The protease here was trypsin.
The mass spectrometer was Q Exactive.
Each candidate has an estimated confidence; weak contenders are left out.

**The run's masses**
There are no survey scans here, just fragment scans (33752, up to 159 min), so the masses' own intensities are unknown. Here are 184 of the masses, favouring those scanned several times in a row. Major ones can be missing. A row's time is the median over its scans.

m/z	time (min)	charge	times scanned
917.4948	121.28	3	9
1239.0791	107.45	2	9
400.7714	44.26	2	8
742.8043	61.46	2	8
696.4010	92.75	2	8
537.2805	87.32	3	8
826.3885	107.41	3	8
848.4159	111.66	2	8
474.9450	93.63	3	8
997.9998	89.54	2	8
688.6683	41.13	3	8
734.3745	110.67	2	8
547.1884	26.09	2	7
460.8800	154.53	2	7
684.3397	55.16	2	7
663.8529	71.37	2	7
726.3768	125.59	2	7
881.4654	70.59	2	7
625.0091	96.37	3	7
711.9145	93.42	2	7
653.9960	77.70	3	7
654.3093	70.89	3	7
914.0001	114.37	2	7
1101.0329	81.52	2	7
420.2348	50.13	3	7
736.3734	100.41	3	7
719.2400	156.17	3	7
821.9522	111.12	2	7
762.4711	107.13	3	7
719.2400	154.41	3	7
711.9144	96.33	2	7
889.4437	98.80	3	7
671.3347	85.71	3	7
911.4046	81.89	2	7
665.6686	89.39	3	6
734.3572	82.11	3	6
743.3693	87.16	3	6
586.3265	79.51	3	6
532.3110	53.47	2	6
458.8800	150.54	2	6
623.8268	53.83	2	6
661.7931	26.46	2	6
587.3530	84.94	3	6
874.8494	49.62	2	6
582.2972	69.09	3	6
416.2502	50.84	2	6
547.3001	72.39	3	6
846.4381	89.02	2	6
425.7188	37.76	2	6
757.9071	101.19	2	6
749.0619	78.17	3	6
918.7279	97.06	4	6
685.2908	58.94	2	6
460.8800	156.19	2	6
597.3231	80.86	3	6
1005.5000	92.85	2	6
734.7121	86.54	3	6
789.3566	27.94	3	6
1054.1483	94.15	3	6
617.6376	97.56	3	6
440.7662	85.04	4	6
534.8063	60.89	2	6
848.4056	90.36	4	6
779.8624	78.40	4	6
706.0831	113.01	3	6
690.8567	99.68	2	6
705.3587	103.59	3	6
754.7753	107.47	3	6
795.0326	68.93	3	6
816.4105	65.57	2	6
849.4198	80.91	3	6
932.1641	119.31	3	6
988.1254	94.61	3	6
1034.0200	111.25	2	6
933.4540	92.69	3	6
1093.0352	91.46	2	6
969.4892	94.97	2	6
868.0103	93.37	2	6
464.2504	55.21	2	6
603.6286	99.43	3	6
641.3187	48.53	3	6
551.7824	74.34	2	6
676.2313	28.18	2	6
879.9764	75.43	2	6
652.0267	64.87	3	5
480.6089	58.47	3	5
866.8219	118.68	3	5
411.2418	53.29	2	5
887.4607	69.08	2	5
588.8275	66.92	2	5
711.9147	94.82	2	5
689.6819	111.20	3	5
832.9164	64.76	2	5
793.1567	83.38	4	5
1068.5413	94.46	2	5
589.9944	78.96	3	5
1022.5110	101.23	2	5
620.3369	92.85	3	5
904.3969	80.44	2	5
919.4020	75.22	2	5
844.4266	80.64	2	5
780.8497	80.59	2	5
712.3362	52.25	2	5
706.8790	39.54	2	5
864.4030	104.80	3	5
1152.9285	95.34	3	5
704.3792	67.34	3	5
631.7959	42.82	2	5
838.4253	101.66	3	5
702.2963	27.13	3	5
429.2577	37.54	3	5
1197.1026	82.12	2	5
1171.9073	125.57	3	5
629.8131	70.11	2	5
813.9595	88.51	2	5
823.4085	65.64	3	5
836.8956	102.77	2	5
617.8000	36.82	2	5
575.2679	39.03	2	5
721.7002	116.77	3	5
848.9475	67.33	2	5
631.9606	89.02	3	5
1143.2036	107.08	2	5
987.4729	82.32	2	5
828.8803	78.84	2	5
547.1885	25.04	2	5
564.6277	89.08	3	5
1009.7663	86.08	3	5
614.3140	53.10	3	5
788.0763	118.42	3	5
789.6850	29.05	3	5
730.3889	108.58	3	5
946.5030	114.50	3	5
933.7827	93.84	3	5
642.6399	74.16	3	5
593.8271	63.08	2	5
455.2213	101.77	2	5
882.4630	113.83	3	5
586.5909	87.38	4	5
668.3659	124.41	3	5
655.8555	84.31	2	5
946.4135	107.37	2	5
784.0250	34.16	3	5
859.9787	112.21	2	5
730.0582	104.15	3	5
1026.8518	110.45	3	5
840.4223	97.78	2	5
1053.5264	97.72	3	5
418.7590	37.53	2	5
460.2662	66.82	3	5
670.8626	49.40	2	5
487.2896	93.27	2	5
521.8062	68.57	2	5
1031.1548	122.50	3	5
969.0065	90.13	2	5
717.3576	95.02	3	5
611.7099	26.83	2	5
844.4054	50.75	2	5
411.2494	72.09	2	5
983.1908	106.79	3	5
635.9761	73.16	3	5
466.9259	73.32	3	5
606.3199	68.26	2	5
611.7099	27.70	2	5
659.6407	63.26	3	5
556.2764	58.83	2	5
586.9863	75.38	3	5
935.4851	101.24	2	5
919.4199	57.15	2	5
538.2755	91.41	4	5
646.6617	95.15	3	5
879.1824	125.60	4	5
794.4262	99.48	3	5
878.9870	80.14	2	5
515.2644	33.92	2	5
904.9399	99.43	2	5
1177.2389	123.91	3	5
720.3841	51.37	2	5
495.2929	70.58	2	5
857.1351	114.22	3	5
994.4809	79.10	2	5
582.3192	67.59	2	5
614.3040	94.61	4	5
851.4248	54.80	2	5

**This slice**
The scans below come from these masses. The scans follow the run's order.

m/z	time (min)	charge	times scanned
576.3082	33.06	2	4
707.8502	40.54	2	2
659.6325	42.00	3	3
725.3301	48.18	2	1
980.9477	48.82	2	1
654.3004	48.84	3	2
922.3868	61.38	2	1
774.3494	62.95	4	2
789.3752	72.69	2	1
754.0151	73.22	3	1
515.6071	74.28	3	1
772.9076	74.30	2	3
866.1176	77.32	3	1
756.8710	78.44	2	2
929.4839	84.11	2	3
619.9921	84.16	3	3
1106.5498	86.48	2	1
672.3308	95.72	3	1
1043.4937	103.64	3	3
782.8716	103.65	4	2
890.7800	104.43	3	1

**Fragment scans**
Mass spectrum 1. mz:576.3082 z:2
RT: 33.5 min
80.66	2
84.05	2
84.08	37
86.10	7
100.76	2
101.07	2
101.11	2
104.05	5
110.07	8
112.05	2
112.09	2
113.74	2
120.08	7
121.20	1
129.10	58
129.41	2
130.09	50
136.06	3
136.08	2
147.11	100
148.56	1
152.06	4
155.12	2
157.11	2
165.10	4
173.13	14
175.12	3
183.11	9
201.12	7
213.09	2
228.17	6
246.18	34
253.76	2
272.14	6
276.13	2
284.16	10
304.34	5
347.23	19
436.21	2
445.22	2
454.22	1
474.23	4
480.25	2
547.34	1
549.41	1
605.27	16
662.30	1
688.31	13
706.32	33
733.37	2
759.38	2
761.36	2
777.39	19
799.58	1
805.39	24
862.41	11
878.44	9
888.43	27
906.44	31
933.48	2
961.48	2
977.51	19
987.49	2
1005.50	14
Proposed sequence: RDTTMTVTVK, confident, 99%
Marked peaks: 84.08 = K-NH3 immonium, 101.11 = K immonium, 104.05 = M immonium, 112.09 = R-NH3 immonium, 129.10 = y1-H2O, 130.09 = y1-NH3, 147.11 = y1, 173.13 = int. TV-CO, 183.11 = int. TV-H2O, 201.12 = int. TV, 228.17 = y2-H2O, 246.18 = y2, 272.14 = b2, 347.23 = y3, 474.23 = b4, 547.34 = y5, 605.27 = b5, 688.31 = b6-H2O, 706.32 = b6, 777.39 = a7, 805.39 = b7, 878.44 = a8, 888.43 = b8-H2O, 906.44 = b8, 977.51 = a9, 987.49 = b9-H2O, 1005.50 = b9

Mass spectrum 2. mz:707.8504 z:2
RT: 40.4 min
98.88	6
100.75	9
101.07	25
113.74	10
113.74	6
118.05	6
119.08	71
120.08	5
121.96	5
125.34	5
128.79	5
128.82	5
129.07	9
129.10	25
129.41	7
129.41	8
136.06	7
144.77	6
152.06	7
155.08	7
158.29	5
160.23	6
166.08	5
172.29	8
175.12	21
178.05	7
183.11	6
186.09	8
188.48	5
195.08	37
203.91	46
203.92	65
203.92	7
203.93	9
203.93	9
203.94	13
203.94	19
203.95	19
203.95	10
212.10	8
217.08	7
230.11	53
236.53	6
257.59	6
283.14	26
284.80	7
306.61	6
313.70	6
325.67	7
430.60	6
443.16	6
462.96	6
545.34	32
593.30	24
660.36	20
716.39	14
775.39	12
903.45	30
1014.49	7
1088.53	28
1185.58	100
Proposed sequence: TQPGQQDDSGLIR, confident, 99%
Marked peaks: 101.07 = Q immonium, 175.12 = y1, 212.10 = b2-H2O, 230.11 = b2, 283.14 = int. QPG, 545.34 = y5, 593.30 = y11 2+, 660.36 = y6, 775.39 = y7, 903.45 = y8, 1014.49 = y9-NH3, 1088.53 = y10, 1185.58 = y11

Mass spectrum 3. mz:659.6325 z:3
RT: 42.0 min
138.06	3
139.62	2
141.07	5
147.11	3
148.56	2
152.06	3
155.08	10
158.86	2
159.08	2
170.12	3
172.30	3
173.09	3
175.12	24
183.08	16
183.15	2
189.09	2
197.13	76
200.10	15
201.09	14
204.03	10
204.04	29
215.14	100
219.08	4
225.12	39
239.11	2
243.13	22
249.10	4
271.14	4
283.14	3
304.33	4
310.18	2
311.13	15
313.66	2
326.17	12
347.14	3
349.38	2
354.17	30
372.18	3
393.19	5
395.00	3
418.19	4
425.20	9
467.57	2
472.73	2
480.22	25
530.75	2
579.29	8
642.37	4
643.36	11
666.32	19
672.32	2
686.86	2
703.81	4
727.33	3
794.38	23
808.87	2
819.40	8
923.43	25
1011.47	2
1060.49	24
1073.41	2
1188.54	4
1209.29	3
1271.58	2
Proposed sequence: ELEAQAM[+15.9949]QHEQSVSSMR, confident, 99%
Marked peaks: 173.09 = int. EA-CO, 175.12 = y1, 183.08 = int. EA-H2O, 200.10 = int. AQ, 201.09 = int. EA, 215.14 = a2, 219.08 = int. AM[+15.9949], 225.12 = b2-H2O, 243.13 = b2, 271.14 = int. AQA, 347.14 = int. QAM[+15.9949], 354.17 = b3-H2O, 372.18 = b3, 393.19 = y3, 425.20 = b4-H2O, 480.22 = y4, 530.75 = y9 2+, 579.29 = y5, 666.32 = y6, 703.81 = y12 2+, 794.38 = y7, 923.43 = y8, 1060.49 = y9, 1188.54 = y10, 1271.58 = y11-CH4SO

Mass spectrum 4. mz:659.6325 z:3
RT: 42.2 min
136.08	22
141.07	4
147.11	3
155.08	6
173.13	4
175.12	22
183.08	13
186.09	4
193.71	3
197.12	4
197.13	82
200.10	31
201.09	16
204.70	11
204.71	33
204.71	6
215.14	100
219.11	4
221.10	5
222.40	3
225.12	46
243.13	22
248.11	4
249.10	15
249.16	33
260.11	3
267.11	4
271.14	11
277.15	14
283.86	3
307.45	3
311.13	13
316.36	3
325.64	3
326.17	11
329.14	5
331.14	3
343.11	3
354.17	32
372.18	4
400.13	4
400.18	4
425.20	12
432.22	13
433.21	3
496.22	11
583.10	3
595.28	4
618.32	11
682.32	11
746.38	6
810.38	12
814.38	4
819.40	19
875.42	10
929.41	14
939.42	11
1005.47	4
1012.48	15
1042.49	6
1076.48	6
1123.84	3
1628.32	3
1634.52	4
Same precursor as scan 3 and at about the same time. A modification may sit on another residue here, which would move the fragments between the two sites. The peaks in common include that scan's b2, b3 and y1.
Proposed sequence: ELEAQAMQHEQSVSSM[+15.9949]R, confident, 99%
Marked peaks: 175.12 = y1, 215.14 = a2, 225.12 = b2-H2O, 243.13 = b2, 271.14 = int. AQA, 311.13 = int. EAQ-H2O, 329.14 = int. EAQ, 331.14 = int. QAM, 354.17 = b3-H2O, 372.18 = b3, 400.18 = int. EAQA, 425.20 = b4-H2O, 432.22 = y4-CH4SO, 496.22 = y4, 595.28 = y5, 618.32 = y6-CH4SO, 682.32 = y6, 746.38 = y7-CH4SO, 810.38 = y7, 875.42 = y8-CH4SO, 939.42 = y8, 1012.48 = y9-CH4SO, 1076.48 = y9

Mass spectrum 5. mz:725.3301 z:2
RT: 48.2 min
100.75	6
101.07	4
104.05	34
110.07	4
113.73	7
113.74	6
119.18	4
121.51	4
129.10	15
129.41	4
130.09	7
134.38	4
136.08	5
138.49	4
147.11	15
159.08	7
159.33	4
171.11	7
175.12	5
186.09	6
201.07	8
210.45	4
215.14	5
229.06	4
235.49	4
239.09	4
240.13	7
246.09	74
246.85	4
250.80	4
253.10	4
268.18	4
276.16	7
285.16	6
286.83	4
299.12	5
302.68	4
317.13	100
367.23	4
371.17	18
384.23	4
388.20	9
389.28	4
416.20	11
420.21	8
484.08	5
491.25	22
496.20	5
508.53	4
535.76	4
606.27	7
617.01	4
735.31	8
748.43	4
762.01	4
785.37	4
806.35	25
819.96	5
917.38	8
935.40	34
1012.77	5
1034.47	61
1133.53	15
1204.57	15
Proposed sequence: MNAVVEAEDAGSEK, confident, 99%
Marked peaks: 104.05 = M immonium, 129.10 = y1-H2O, 130.09 = y1-NH3, 147.11 = y1, 171.11 = int. AV, 186.09 = int. NA, 229.06 = b2-NH3, 246.09 = b2, 276.16 = y2, 285.16 = int. NAV, 299.12 = b3-H2O, 317.13 = b3, 384.23 = int. NAVV, 388.20 = a4, 416.20 = b4, 420.21 = y4, 491.25 = y5, 606.27 = y6, 735.31 = y7, 806.35 = y8, 917.38 = y9-H2O, 935.40 = y9, 1034.47 = y10, 1133.53 = y11, 1204.57 = y12

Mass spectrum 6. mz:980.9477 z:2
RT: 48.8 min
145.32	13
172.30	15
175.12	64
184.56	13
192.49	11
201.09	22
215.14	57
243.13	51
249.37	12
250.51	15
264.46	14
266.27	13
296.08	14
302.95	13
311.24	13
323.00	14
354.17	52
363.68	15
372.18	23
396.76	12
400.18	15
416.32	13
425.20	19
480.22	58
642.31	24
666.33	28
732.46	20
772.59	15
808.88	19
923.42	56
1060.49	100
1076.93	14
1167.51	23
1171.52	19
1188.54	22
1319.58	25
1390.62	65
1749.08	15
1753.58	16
Relative to scan 3, the neutral mass is about 15.99 Da lighter. Recurring here: scan 3's b2, b3, y1, y4, y6, y8, y9 and y10.
Proposed sequence: ELEAQAMQHEQSVSSMR, confident, 99%
Marked peaks: 175.12 = y1, 201.09 = int. EA, 215.14 = a2, 243.13 = b2, 354.17 = b3-H2O, 372.18 = b3, 400.18 = int. EAQA, 425.20 = b4-H2O, 480.22 = y4, 642.31 = b6, 666.33 = y6, 923.42 = y8, 1060.49 = y9, 1167.51 = b10, 1171.52 = y10-NH3, 1188.54 = y10, 1319.58 = y11, 1390.62 = y12

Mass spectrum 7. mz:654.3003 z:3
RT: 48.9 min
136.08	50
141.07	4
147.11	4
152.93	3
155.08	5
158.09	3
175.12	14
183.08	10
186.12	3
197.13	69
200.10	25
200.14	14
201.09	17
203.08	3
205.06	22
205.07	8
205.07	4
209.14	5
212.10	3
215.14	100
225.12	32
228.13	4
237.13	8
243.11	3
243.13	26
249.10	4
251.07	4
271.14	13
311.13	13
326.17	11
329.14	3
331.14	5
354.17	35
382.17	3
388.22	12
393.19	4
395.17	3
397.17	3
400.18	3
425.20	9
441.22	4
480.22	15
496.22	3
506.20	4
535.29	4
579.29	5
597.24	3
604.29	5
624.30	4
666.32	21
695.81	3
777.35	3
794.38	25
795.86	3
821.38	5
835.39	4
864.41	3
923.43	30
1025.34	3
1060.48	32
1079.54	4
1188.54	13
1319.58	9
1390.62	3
The same neutral mass as scan 6, in a different charge state and at about the same time. Shared peaks include that scan's y1, y4, y6, y8, y9, y10, y11 and y12.
Proposed sequence: ELEAQAMQHEQSVSSMR, confident, 99%
Marked peaks: 158.09 = y1-NH3, 175.12 = y1, 183.08 = int. EA-H2O, 200.10 = int. AQ, 201.09 = int. EA, 203.08 = int. AM, 215.14 = a2, 225.12 = b2-H2O, 243.13 = b2, 271.14 = int. AQA, 311.13 = int. EAQ-H2O, 329.14 = int. EAQ, 331.14 = int. QAM, 354.17 = b3-H2O, 393.19 = y3, 395.17 = int. QHE, 397.17 = int. MQH, 400.18 = int. EAQA, 425.20 = b4-H2O, 480.22 = y4, 579.29 = y5, 624.30 = b6-H2O, 666.32 = y6, 695.81 = y12 2+, 777.35 = y7-NH3, 794.38 = y7, 923.43 = y8, 1060.48 = y9, 1188.54 = y10, 1319.58 = y11, 1390.62 = y12

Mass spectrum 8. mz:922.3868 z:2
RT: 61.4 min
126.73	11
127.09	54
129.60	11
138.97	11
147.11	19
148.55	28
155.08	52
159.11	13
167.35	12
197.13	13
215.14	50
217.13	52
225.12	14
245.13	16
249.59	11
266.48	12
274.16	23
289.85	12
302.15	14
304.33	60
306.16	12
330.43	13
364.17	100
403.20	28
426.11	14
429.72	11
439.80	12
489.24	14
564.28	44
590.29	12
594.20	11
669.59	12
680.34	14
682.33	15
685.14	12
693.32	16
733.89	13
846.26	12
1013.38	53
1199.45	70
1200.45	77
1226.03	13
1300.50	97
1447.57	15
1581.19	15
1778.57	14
Proposed sequence: EIGPFTGEC[+57.0215]C[+57.0215]ESIGC[+57.0215]K, confident, 99%
Marked peaks: 147.11 = y1, 215.14 = a2, 225.12 = b2-H2O, 302.15 = int. GPF, 364.17 = y3, 403.20 = int. GPFT, 564.28 = y5, 693.32 = y6, 1013.38 = y8, 1199.45 = y10, 1200.45 = y10 isotope, 1300.50 = y11, 1447.57 = y12

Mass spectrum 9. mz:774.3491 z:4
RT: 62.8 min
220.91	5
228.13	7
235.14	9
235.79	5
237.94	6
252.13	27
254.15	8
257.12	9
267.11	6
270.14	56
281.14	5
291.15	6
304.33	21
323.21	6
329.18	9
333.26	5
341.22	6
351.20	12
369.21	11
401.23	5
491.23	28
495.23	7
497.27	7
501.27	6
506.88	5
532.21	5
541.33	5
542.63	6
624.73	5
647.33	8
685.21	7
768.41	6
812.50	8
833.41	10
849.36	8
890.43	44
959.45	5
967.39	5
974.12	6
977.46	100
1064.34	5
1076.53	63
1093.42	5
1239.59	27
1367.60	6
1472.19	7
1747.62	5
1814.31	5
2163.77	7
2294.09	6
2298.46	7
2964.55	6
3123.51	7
Proposed sequence: PATVQQC[+57.0215]NTHTC[+57.0215]SPSWYVSGWRPC[+57.0215]SK, fairly confident, 90%
Marked peaks: 228.13 = int. VQ, 252.13 = b3-H2O, 257.12 = int. QQ, 270.14 = b3, 329.18 = int. TVQ, 341.22 = a4, 351.20 = b4-H2O, 369.21 = b4, 491.23 = y4, 497.27 = b5, 647.33 = y5, 833.41 = y6, 890.43 = y7, 959.45 = y8-H2O, 977.46 = y8, 1076.53 = y9, 1239.59 = y10

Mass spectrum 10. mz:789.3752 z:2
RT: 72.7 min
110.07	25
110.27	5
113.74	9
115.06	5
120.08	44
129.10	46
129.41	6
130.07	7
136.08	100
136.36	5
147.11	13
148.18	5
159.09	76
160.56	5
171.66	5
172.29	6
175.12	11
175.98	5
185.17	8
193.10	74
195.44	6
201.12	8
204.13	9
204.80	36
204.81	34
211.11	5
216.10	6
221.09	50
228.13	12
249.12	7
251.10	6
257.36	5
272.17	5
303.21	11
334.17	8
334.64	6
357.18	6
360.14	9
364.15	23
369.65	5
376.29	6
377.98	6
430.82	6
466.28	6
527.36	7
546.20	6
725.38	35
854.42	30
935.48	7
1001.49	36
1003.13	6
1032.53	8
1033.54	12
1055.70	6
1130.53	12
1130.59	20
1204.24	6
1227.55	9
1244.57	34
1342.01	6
Proposed sequence: GYLNEFEQMYRK, confident, 99%
Marked peaks: 120.08 = F immonium, 129.10 = y1-H2O, 136.08 = Y immonium, 147.11 = y1, 193.10 = a2, 221.09 = b2, 228.13 = int. LN, 303.21 = y2, 334.17 = b3, 357.18 = int. LNE, 466.28 = y3, 725.38 = y5, 854.42 = y6, 1001.49 = y7, 1130.53 = y8, 1227.55 = y9-NH3, 1244.57 = y9

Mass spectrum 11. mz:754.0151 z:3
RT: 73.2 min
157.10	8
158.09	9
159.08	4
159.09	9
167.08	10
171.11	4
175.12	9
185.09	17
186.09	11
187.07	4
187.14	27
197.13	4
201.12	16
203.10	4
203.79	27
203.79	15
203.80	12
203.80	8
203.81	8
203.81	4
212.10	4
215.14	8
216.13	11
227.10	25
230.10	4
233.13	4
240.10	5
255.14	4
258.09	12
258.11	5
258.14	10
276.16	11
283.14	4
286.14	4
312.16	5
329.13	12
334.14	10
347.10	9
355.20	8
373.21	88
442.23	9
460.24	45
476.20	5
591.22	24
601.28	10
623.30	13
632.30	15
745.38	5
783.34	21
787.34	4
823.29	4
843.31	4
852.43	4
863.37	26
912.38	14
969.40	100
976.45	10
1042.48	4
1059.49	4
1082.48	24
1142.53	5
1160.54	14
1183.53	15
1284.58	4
Proposed sequence: GSKPC[+57.0215]AFDLTTLGEC[+57.0215]YSPEK, confident, 99%
Marked peaks: 157.10 = int. SP-CO, 159.08 = int. GE-CO, 167.08 = int. SP-H2O, 171.11 = int. LG, 185.09 = int. SP, 187.07 = int. GE, 187.14 = int. LT-CO, 197.13 = int. LT-H2O, 203.10 = int. TT, 215.14 = int. LT, 216.13 = int. SK, 227.10 = int. PE, 230.10 = int. PC[+57.0215]-CO, 255.14 = b3-H2O, 258.09 = int. PC[+57.0215], 258.14 = y2-H2O, 276.16 = y2, 312.16 = y5 2+, 329.13 = int. PC[+57.0215]A, 334.14 = int. AFD, 347.10 = int. GEC[+57.0215], 355.20 = y3-H2O, 373.21 = y3, 442.23 = y4-H2O, 460.24 = y4, 476.20 = y8-H2O 2+, 591.22 = int. PC[+57.0215]AFD, 601.28 = b6, 623.30 = y5, 783.34 = y6, 863.37 = b8, 912.38 = y7, 969.40 = y8, 976.45 = b9, 1059.49 = b10-H2O, 1082.48 = y9, 1160.54 = b11-H2O, 1183.53 = y10, 1284.58 = y11

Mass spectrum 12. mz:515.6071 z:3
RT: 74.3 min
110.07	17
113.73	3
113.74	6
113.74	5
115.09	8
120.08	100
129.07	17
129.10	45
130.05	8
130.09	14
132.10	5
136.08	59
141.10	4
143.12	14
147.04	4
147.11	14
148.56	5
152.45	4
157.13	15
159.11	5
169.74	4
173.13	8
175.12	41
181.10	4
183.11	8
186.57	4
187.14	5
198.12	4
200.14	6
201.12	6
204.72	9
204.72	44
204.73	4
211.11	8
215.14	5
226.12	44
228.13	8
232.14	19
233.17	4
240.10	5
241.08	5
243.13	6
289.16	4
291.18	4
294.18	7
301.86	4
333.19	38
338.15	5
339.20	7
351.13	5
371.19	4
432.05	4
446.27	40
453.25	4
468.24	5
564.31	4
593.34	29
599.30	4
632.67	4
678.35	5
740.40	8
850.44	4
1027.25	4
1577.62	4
Proposed sequence: LNPQLEEQFLTGR, confident, 99%
Marked peaks: 120.08 = F immonium, 175.12 = y1, 200.14 = a2, 211.11 = b2-NH3, 228.13 = b2, 232.14 = y2, 333.19 = y3, 339.20 = int. PQL, 371.19 = int. QLE, 446.27 = y4, 453.25 = b4, 468.24 = int. PQLE, 593.34 = y5, 678.35 = b6-NH3, 850.44 = y7

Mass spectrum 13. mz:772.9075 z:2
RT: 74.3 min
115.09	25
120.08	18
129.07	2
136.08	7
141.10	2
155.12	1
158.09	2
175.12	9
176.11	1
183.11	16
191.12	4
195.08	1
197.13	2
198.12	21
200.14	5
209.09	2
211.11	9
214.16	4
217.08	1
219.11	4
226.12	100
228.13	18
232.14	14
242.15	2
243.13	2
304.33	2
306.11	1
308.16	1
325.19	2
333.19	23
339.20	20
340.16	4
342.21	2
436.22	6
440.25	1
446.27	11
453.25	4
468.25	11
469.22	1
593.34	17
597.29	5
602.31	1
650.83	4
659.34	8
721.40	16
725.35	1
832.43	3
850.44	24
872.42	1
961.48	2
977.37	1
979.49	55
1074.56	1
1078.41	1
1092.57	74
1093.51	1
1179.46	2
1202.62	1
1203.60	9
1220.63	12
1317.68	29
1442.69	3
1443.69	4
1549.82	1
The same neutral mass as scan 12, in a different charge state and at about the same time. The peaks in common include that scan's b2, b4, y1, y2, y3, y4, y5 and y7.
Proposed sequence: LNPQLEEQFLTGR, confident, 99%
Marked peaks: 120.08 = F immonium, 158.09 = y1-NH3, 175.12 = y1, 198.12 = int. PQ-CO, 200.14 = a2, 211.11 = b2-NH3, 214.16 = int. QL-CO, 226.12 = int. PQ, 228.13 = b2, 232.14 = y2, 242.15 = int. QL, 243.13 = int. LE, 308.16 = b3-NH3, 325.19 = b3, 333.19 = y3, 339.20 = int. PQL, 340.16 = int. NPQ, 436.22 = b4-NH3, 446.27 = y4, 453.25 = b4, 468.25 = int. PQLE, 593.34 = y5, 597.29 = int. PQLEE, 650.83 = y11-NH3 2+, 659.34 = y11 2+, 721.40 = y6, 725.35 = int. PQLEEQ, 832.43 = y7-H2O, 850.44 = y7, 961.48 = y8-H2O, 979.49 = y8, 1074.56 = y9-H2O, 1092.57 = y9, 1202.62 = y10-H2O, 1203.60 = y10-NH3, 1220.63 = y10, 1317.68 = y11

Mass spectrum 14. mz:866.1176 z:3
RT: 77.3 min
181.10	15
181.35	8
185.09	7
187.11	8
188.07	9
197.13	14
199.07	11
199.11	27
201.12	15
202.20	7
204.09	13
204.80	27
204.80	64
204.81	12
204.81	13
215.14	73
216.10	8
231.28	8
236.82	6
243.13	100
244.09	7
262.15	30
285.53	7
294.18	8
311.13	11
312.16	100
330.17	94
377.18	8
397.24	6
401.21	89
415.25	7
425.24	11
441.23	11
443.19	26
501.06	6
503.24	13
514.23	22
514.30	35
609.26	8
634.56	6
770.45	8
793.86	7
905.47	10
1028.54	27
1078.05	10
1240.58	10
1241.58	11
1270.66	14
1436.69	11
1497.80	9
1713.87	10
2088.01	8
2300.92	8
Proposed sequence: IESLPTLESENLEIEEQKLPER, fairly confident, 90%
Marked peaks: 181.10 = int. PT-H2O, 199.11 = int. PT, 201.12 = int. SL, 215.14 = a2, 216.10 = int. EN-CO, 243.13 = b2, 244.09 = int. EN, 312.16 = b3-H2O, 330.17 = b3, 401.21 = y3, 425.24 = b4-H2O, 441.23 = int. PTLE, 514.30 = y4, 770.45 = y6, 1028.54 = y8, 1270.66 = y10, 1497.80 = y12, 1713.87 = y14

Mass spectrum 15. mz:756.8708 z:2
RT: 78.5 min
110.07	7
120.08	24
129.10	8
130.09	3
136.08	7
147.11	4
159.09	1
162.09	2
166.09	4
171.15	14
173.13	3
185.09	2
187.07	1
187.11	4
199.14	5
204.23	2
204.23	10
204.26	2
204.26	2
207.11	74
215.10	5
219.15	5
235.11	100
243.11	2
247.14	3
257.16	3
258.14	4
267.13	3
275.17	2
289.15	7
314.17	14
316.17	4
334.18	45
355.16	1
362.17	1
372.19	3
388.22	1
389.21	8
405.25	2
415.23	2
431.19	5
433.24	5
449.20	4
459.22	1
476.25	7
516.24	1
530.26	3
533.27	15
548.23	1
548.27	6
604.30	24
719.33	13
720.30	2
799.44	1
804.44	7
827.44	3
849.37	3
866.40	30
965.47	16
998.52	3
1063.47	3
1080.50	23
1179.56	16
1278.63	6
Proposed sequence: FSVVYFTAGC[+57.0215]HPK, leaning, 65% or something else, doubtful, 35%
Marked peaks: 110.07 = H immonium, 120.08 = F immonium, 129.10 = y1-H2O, 130.09 = y1-NH3, 136.08 = Y immonium, 147.11 = y1, 171.15 = int. VV-CO, 187.11 = int. SV, 199.14 = int. VV, 207.11 = a2, 235.11 = b2, 316.17 = b3-H2O, 334.18 = b3, 405.25 = a4, 415.23 = b4-H2O, 433.24 = b4, 459.22 = y8 2+, 1063.47 = y9-NH3, 1080.50 = y9, 1179.56 = y10, 1278.63 = y11

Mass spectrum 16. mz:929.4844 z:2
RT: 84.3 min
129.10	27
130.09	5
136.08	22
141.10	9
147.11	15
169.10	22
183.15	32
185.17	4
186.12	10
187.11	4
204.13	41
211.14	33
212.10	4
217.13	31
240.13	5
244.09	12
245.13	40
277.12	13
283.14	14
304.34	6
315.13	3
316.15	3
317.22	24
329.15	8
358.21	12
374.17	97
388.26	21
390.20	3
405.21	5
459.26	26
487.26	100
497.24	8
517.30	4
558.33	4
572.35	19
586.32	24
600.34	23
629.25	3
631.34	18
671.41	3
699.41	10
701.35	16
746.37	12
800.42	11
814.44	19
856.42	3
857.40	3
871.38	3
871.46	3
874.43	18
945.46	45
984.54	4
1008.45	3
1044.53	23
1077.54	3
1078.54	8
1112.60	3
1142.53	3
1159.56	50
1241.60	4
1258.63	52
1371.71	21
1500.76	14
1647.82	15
Proposed sequence: IPFEIVDVAQDNEALGK, confident, 99%
Marked peaks: 129.10 = y1-H2O, 130.09 = y1-NH3, 147.11 = y1, 183.15 = a2, 186.12 = y2-H2O, 187.11 = y2-NH3, 204.13 = y2, 211.14 = b2, 217.13 = int. PF-CO, 244.09 = int. QD, 245.13 = int. PF, 277.12 = int. FE, 315.13 = int. AQD, 317.22 = y3, 358.21 = b3, 374.17 = int. PFE, 388.26 = y4, 390.20 = int. FEI, 459.26 = a4, 487.26 = b4, 517.30 = y5, 572.35 = a5, 586.32 = int. PFEIV, 600.34 = b5, 631.34 = y6, 671.41 = a6, 699.41 = b6, 701.35 = int. PFEIVD, 746.37 = y7, 814.44 = b7, 856.42 = y8-H2O, 857.40 = y8-NH3, 874.43 = y8, 945.46 = y9, 984.54 = b9, 1044.53 = y10, 1112.60 = b10, 1142.53 = y11-NH3, 1159.56 = y11, 1241.60 = y12-NH3, 1258.63 = y12, 1371.71 = y13, 1500.76 = y14, 1647.82 = y15

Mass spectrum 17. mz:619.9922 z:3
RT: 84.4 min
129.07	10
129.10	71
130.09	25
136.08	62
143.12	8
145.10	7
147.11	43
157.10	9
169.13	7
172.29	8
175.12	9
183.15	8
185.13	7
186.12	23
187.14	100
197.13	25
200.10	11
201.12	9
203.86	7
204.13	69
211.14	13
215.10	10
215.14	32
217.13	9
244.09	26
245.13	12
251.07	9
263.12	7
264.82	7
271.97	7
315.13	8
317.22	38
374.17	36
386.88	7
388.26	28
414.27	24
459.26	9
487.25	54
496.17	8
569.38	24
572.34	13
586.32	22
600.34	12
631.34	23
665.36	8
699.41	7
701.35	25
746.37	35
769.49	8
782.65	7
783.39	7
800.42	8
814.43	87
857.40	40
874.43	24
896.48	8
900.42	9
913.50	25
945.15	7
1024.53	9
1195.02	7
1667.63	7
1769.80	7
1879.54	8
The same neutral mass as scan 16, in a different charge state and at about the same time. The peaks in common include scan 16's b7, y1, y2, y3, y4, y6, y7 and y8.
Proposed sequence: IPFEIVDVAQDNEALGK, confident, 99%
Marked peaks: 129.10 = y1-H2O, 130.09 = y1-NH3, 147.11 = y1, 183.15 = a2, 185.13 = int. AL, 186.12 = y2-H2O, 200.10 = int. AQ, 204.13 = y2, 211.14 = b2, 215.10 = int. VD, 217.13 = int. PF-CO, 244.09 = int. QD, 245.13 = int. PF, 315.13 = int. AQD, 317.22 = y3, 374.17 = int. PFE, 388.26 = y4, 459.26 = a4, 487.25 = b4, 572.34 = a5, 586.32 = int. PFEIV, 600.34 = b5, 631.34 = y6, 699.41 = b6, 701.35 = int. PFEIVD, 746.37 = y7, 814.43 = b7, 857.40 = y8-NH3, 874.43 = y8, 913.50 = b8

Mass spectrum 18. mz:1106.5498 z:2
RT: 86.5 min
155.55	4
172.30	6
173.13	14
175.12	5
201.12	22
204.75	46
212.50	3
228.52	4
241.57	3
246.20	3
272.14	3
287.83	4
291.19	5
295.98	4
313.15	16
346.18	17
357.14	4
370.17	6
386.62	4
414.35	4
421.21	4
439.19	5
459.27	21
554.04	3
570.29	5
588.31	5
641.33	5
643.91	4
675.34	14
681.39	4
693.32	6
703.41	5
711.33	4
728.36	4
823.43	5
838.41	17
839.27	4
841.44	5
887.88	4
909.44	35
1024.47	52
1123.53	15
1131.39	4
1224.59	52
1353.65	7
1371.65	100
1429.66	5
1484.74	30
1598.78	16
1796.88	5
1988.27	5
Proposed sequence: SIASGPTNIFTVDAYSELGNR, confident, 99%
Marked peaks: 173.13 = a2, 175.12 = y1, 201.12 = b2, 313.15 = int. PTN, 346.18 = y3, 370.17 = int. GPTN, 459.27 = y4, 588.31 = y5, 675.34 = y6, 711.33 = b8-NH3, 728.36 = b8, 823.43 = b9-H2O, 838.41 = y7, 841.44 = b9, 909.44 = y8, 1024.47 = y9, 1123.53 = y10, 1224.59 = y11, 1353.65 = y12-H2O, 1371.65 = y12, 1484.74 = y13, 1598.78 = y14, 1796.88 = y16

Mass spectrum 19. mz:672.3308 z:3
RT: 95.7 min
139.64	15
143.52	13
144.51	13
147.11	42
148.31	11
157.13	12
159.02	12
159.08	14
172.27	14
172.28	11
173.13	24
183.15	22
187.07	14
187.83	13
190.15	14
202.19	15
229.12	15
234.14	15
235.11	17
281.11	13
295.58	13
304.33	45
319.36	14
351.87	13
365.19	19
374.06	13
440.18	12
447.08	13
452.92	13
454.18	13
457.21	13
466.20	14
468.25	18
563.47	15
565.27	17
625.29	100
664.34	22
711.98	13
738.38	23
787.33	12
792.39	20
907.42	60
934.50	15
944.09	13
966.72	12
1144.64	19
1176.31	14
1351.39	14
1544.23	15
Proposed sequence: QNVDPALADALDGAVAEMSK, confident, 99%
Marked peaks: 147.11 = y1, 234.14 = y2, 365.19 = y3, 440.18 = b4-NH3, 457.21 = b4, 468.25 = int. PALAD, 565.27 = y5, 625.29 = b6, 664.34 = y6, 738.38 = b7, 792.39 = y8, 907.42 = y9

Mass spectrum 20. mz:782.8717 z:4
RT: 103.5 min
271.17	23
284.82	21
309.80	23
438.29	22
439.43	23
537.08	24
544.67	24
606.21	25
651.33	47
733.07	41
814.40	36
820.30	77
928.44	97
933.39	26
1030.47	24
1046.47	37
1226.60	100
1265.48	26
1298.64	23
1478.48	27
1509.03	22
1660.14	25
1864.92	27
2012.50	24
Proposed sequence: MTDEEVDLLVSGLEDQQGQINYEEFVK, fairly confident, 90%
Marked peaks: 606.21 = b5, 651.33 = y5, 814.40 = y6, 820.30 = b7, 928.44 = y7, 933.39 = b8, 1046.47 = b9, 1226.60 = y10

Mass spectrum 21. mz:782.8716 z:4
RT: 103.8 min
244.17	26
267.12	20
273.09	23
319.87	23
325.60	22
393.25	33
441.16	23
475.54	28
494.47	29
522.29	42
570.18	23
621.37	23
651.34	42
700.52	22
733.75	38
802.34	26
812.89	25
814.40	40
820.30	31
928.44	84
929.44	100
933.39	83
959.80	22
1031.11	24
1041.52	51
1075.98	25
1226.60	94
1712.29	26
The same precursor as scan 20 and at about the same time. Shared peaks include that scan's b7, b8, y5, y6, y7 and y10.
Proposed sequence: MTDEEVDLLVSGLEDQQGQINYEEFVK, fairly confident, 90%
Marked peaks: 393.25 = y3, 522.29 = y4, 651.34 = y5, 814.40 = y6, 820.30 = b7, 928.44 = y7, 933.39 = b8, 1041.52 = y8, 1226.60 = y10

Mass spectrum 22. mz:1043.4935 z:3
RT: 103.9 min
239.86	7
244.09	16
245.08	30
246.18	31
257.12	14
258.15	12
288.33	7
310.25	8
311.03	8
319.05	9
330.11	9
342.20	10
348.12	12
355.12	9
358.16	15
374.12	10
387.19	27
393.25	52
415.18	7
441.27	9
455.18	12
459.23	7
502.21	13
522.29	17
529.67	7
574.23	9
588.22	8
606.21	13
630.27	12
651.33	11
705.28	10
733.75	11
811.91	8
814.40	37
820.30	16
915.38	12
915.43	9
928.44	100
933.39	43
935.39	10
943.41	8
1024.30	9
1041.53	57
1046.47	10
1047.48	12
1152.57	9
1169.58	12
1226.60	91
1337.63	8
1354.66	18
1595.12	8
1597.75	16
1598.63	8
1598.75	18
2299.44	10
The same neutral mass as scan 20, at another charge and at about the same time. Recurring here: scan 20's b5, b7, b8, b9, y5, y6, y7 and y10.
Proposed sequence: MTDEEVDLLVSGLEDQQGQINYEEFVK, confident, 99%
Marked peaks: 244.09 = int. DQ, 245.08 = int. DE, 246.18 = y2, 257.12 = int. QQ, 258.15 = int. SGL, 330.11 = b3-H2O, 342.20 = int. DLL, 348.12 = b3, 358.16 = int. EEV, 374.12 = int. DEE, 387.19 = int. SGLE, 393.25 = y3, 415.18 = int. GLED, 441.27 = int. VDLL, 522.29 = y4, 606.21 = b5, 651.33 = y5, 705.28 = b6, 814.40 = y6, 820.30 = b7, 915.38 = b8-H2O, 928.44 = y7, 933.39 = b8, 1041.53 = y8, 1046.47 = b9, 1047.48 = b9 isotope, 1152.57 = y9-NH3, 1169.58 = y9, 1226.60 = y10, 1337.63 = y11-NH3, 1354.66 = y11, 1597.75 = y13, 1598.75 = y13 isotope

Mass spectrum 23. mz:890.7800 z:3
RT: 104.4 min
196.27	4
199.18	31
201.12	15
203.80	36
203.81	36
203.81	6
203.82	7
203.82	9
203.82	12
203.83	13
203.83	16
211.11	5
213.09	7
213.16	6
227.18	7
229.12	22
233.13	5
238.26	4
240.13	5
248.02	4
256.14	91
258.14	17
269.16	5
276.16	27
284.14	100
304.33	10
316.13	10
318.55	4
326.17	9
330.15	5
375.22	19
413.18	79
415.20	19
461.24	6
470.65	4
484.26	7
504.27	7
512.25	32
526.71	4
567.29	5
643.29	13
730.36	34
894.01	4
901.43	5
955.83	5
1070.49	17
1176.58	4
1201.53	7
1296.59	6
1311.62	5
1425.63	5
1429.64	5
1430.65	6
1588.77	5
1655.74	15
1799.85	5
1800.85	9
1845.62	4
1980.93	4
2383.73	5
Proposed sequence: LLPWEVMPDLYFYRDPEEVEK picked at isotope +2, fairly confident, 90%
Marked peaks: 199.18 = a2, 227.18 = b2, 258.14 = y2-H2O, 276.16 = y2, 375.22 = y3, 504.27 = y4, 730.36 = y6, 1311.62 = y10, 1799.85 = y14, 1800.85 = y14 isotope

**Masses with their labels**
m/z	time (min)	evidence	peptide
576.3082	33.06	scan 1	RDTTMTVTVK
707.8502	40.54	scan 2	TQPGQQDDSGLIR
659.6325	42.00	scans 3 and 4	ELEAQAM[+15.9949]QHEQSVSSMR
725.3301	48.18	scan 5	MNAVVEAEDAGSEK
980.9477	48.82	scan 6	ELEAQAMQHEQSVSSMR
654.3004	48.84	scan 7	ELEAQAMQHEQSVSSMR
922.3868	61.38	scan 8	EIGPFTGEC[+57.0215]C[+57.0215]ESIGC[+57.0215]K
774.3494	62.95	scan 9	PATVQQC[+57.0215]NTHTC[+57.0215]SPSWYVSGWRPC[+57.0215]SK
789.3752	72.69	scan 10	GYLNEFEQMYRK
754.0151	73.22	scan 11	GSKPC[+57.0215]AFDLTTLGEC[+57.0215]YSPEK
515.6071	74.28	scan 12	LNPQLEEQFLTGR
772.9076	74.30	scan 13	LNPQLEEQFLTGR
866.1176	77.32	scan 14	IESLPTLESENLEIEEQKLPER
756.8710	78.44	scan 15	FSVVYFTAGC[+57.0215]HPK (uncertain)
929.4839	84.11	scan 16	IPFEIVDVAQDNEALGK
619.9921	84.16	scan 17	IPFEIVDVAQDNEALGK
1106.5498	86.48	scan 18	SIASGPTNIFTVDAYSELGNR
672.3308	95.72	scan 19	QNVDPALADALDGAVAEMSK
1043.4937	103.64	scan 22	MTDEEVDLLVSGLEDQQGQINYEEFVK
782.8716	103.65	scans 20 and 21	MTDEEVDLLVSGLEDQQGQINYEEFVK
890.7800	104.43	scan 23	LLPWEVMPDLYFYRDPEEVEK picked at isotope +2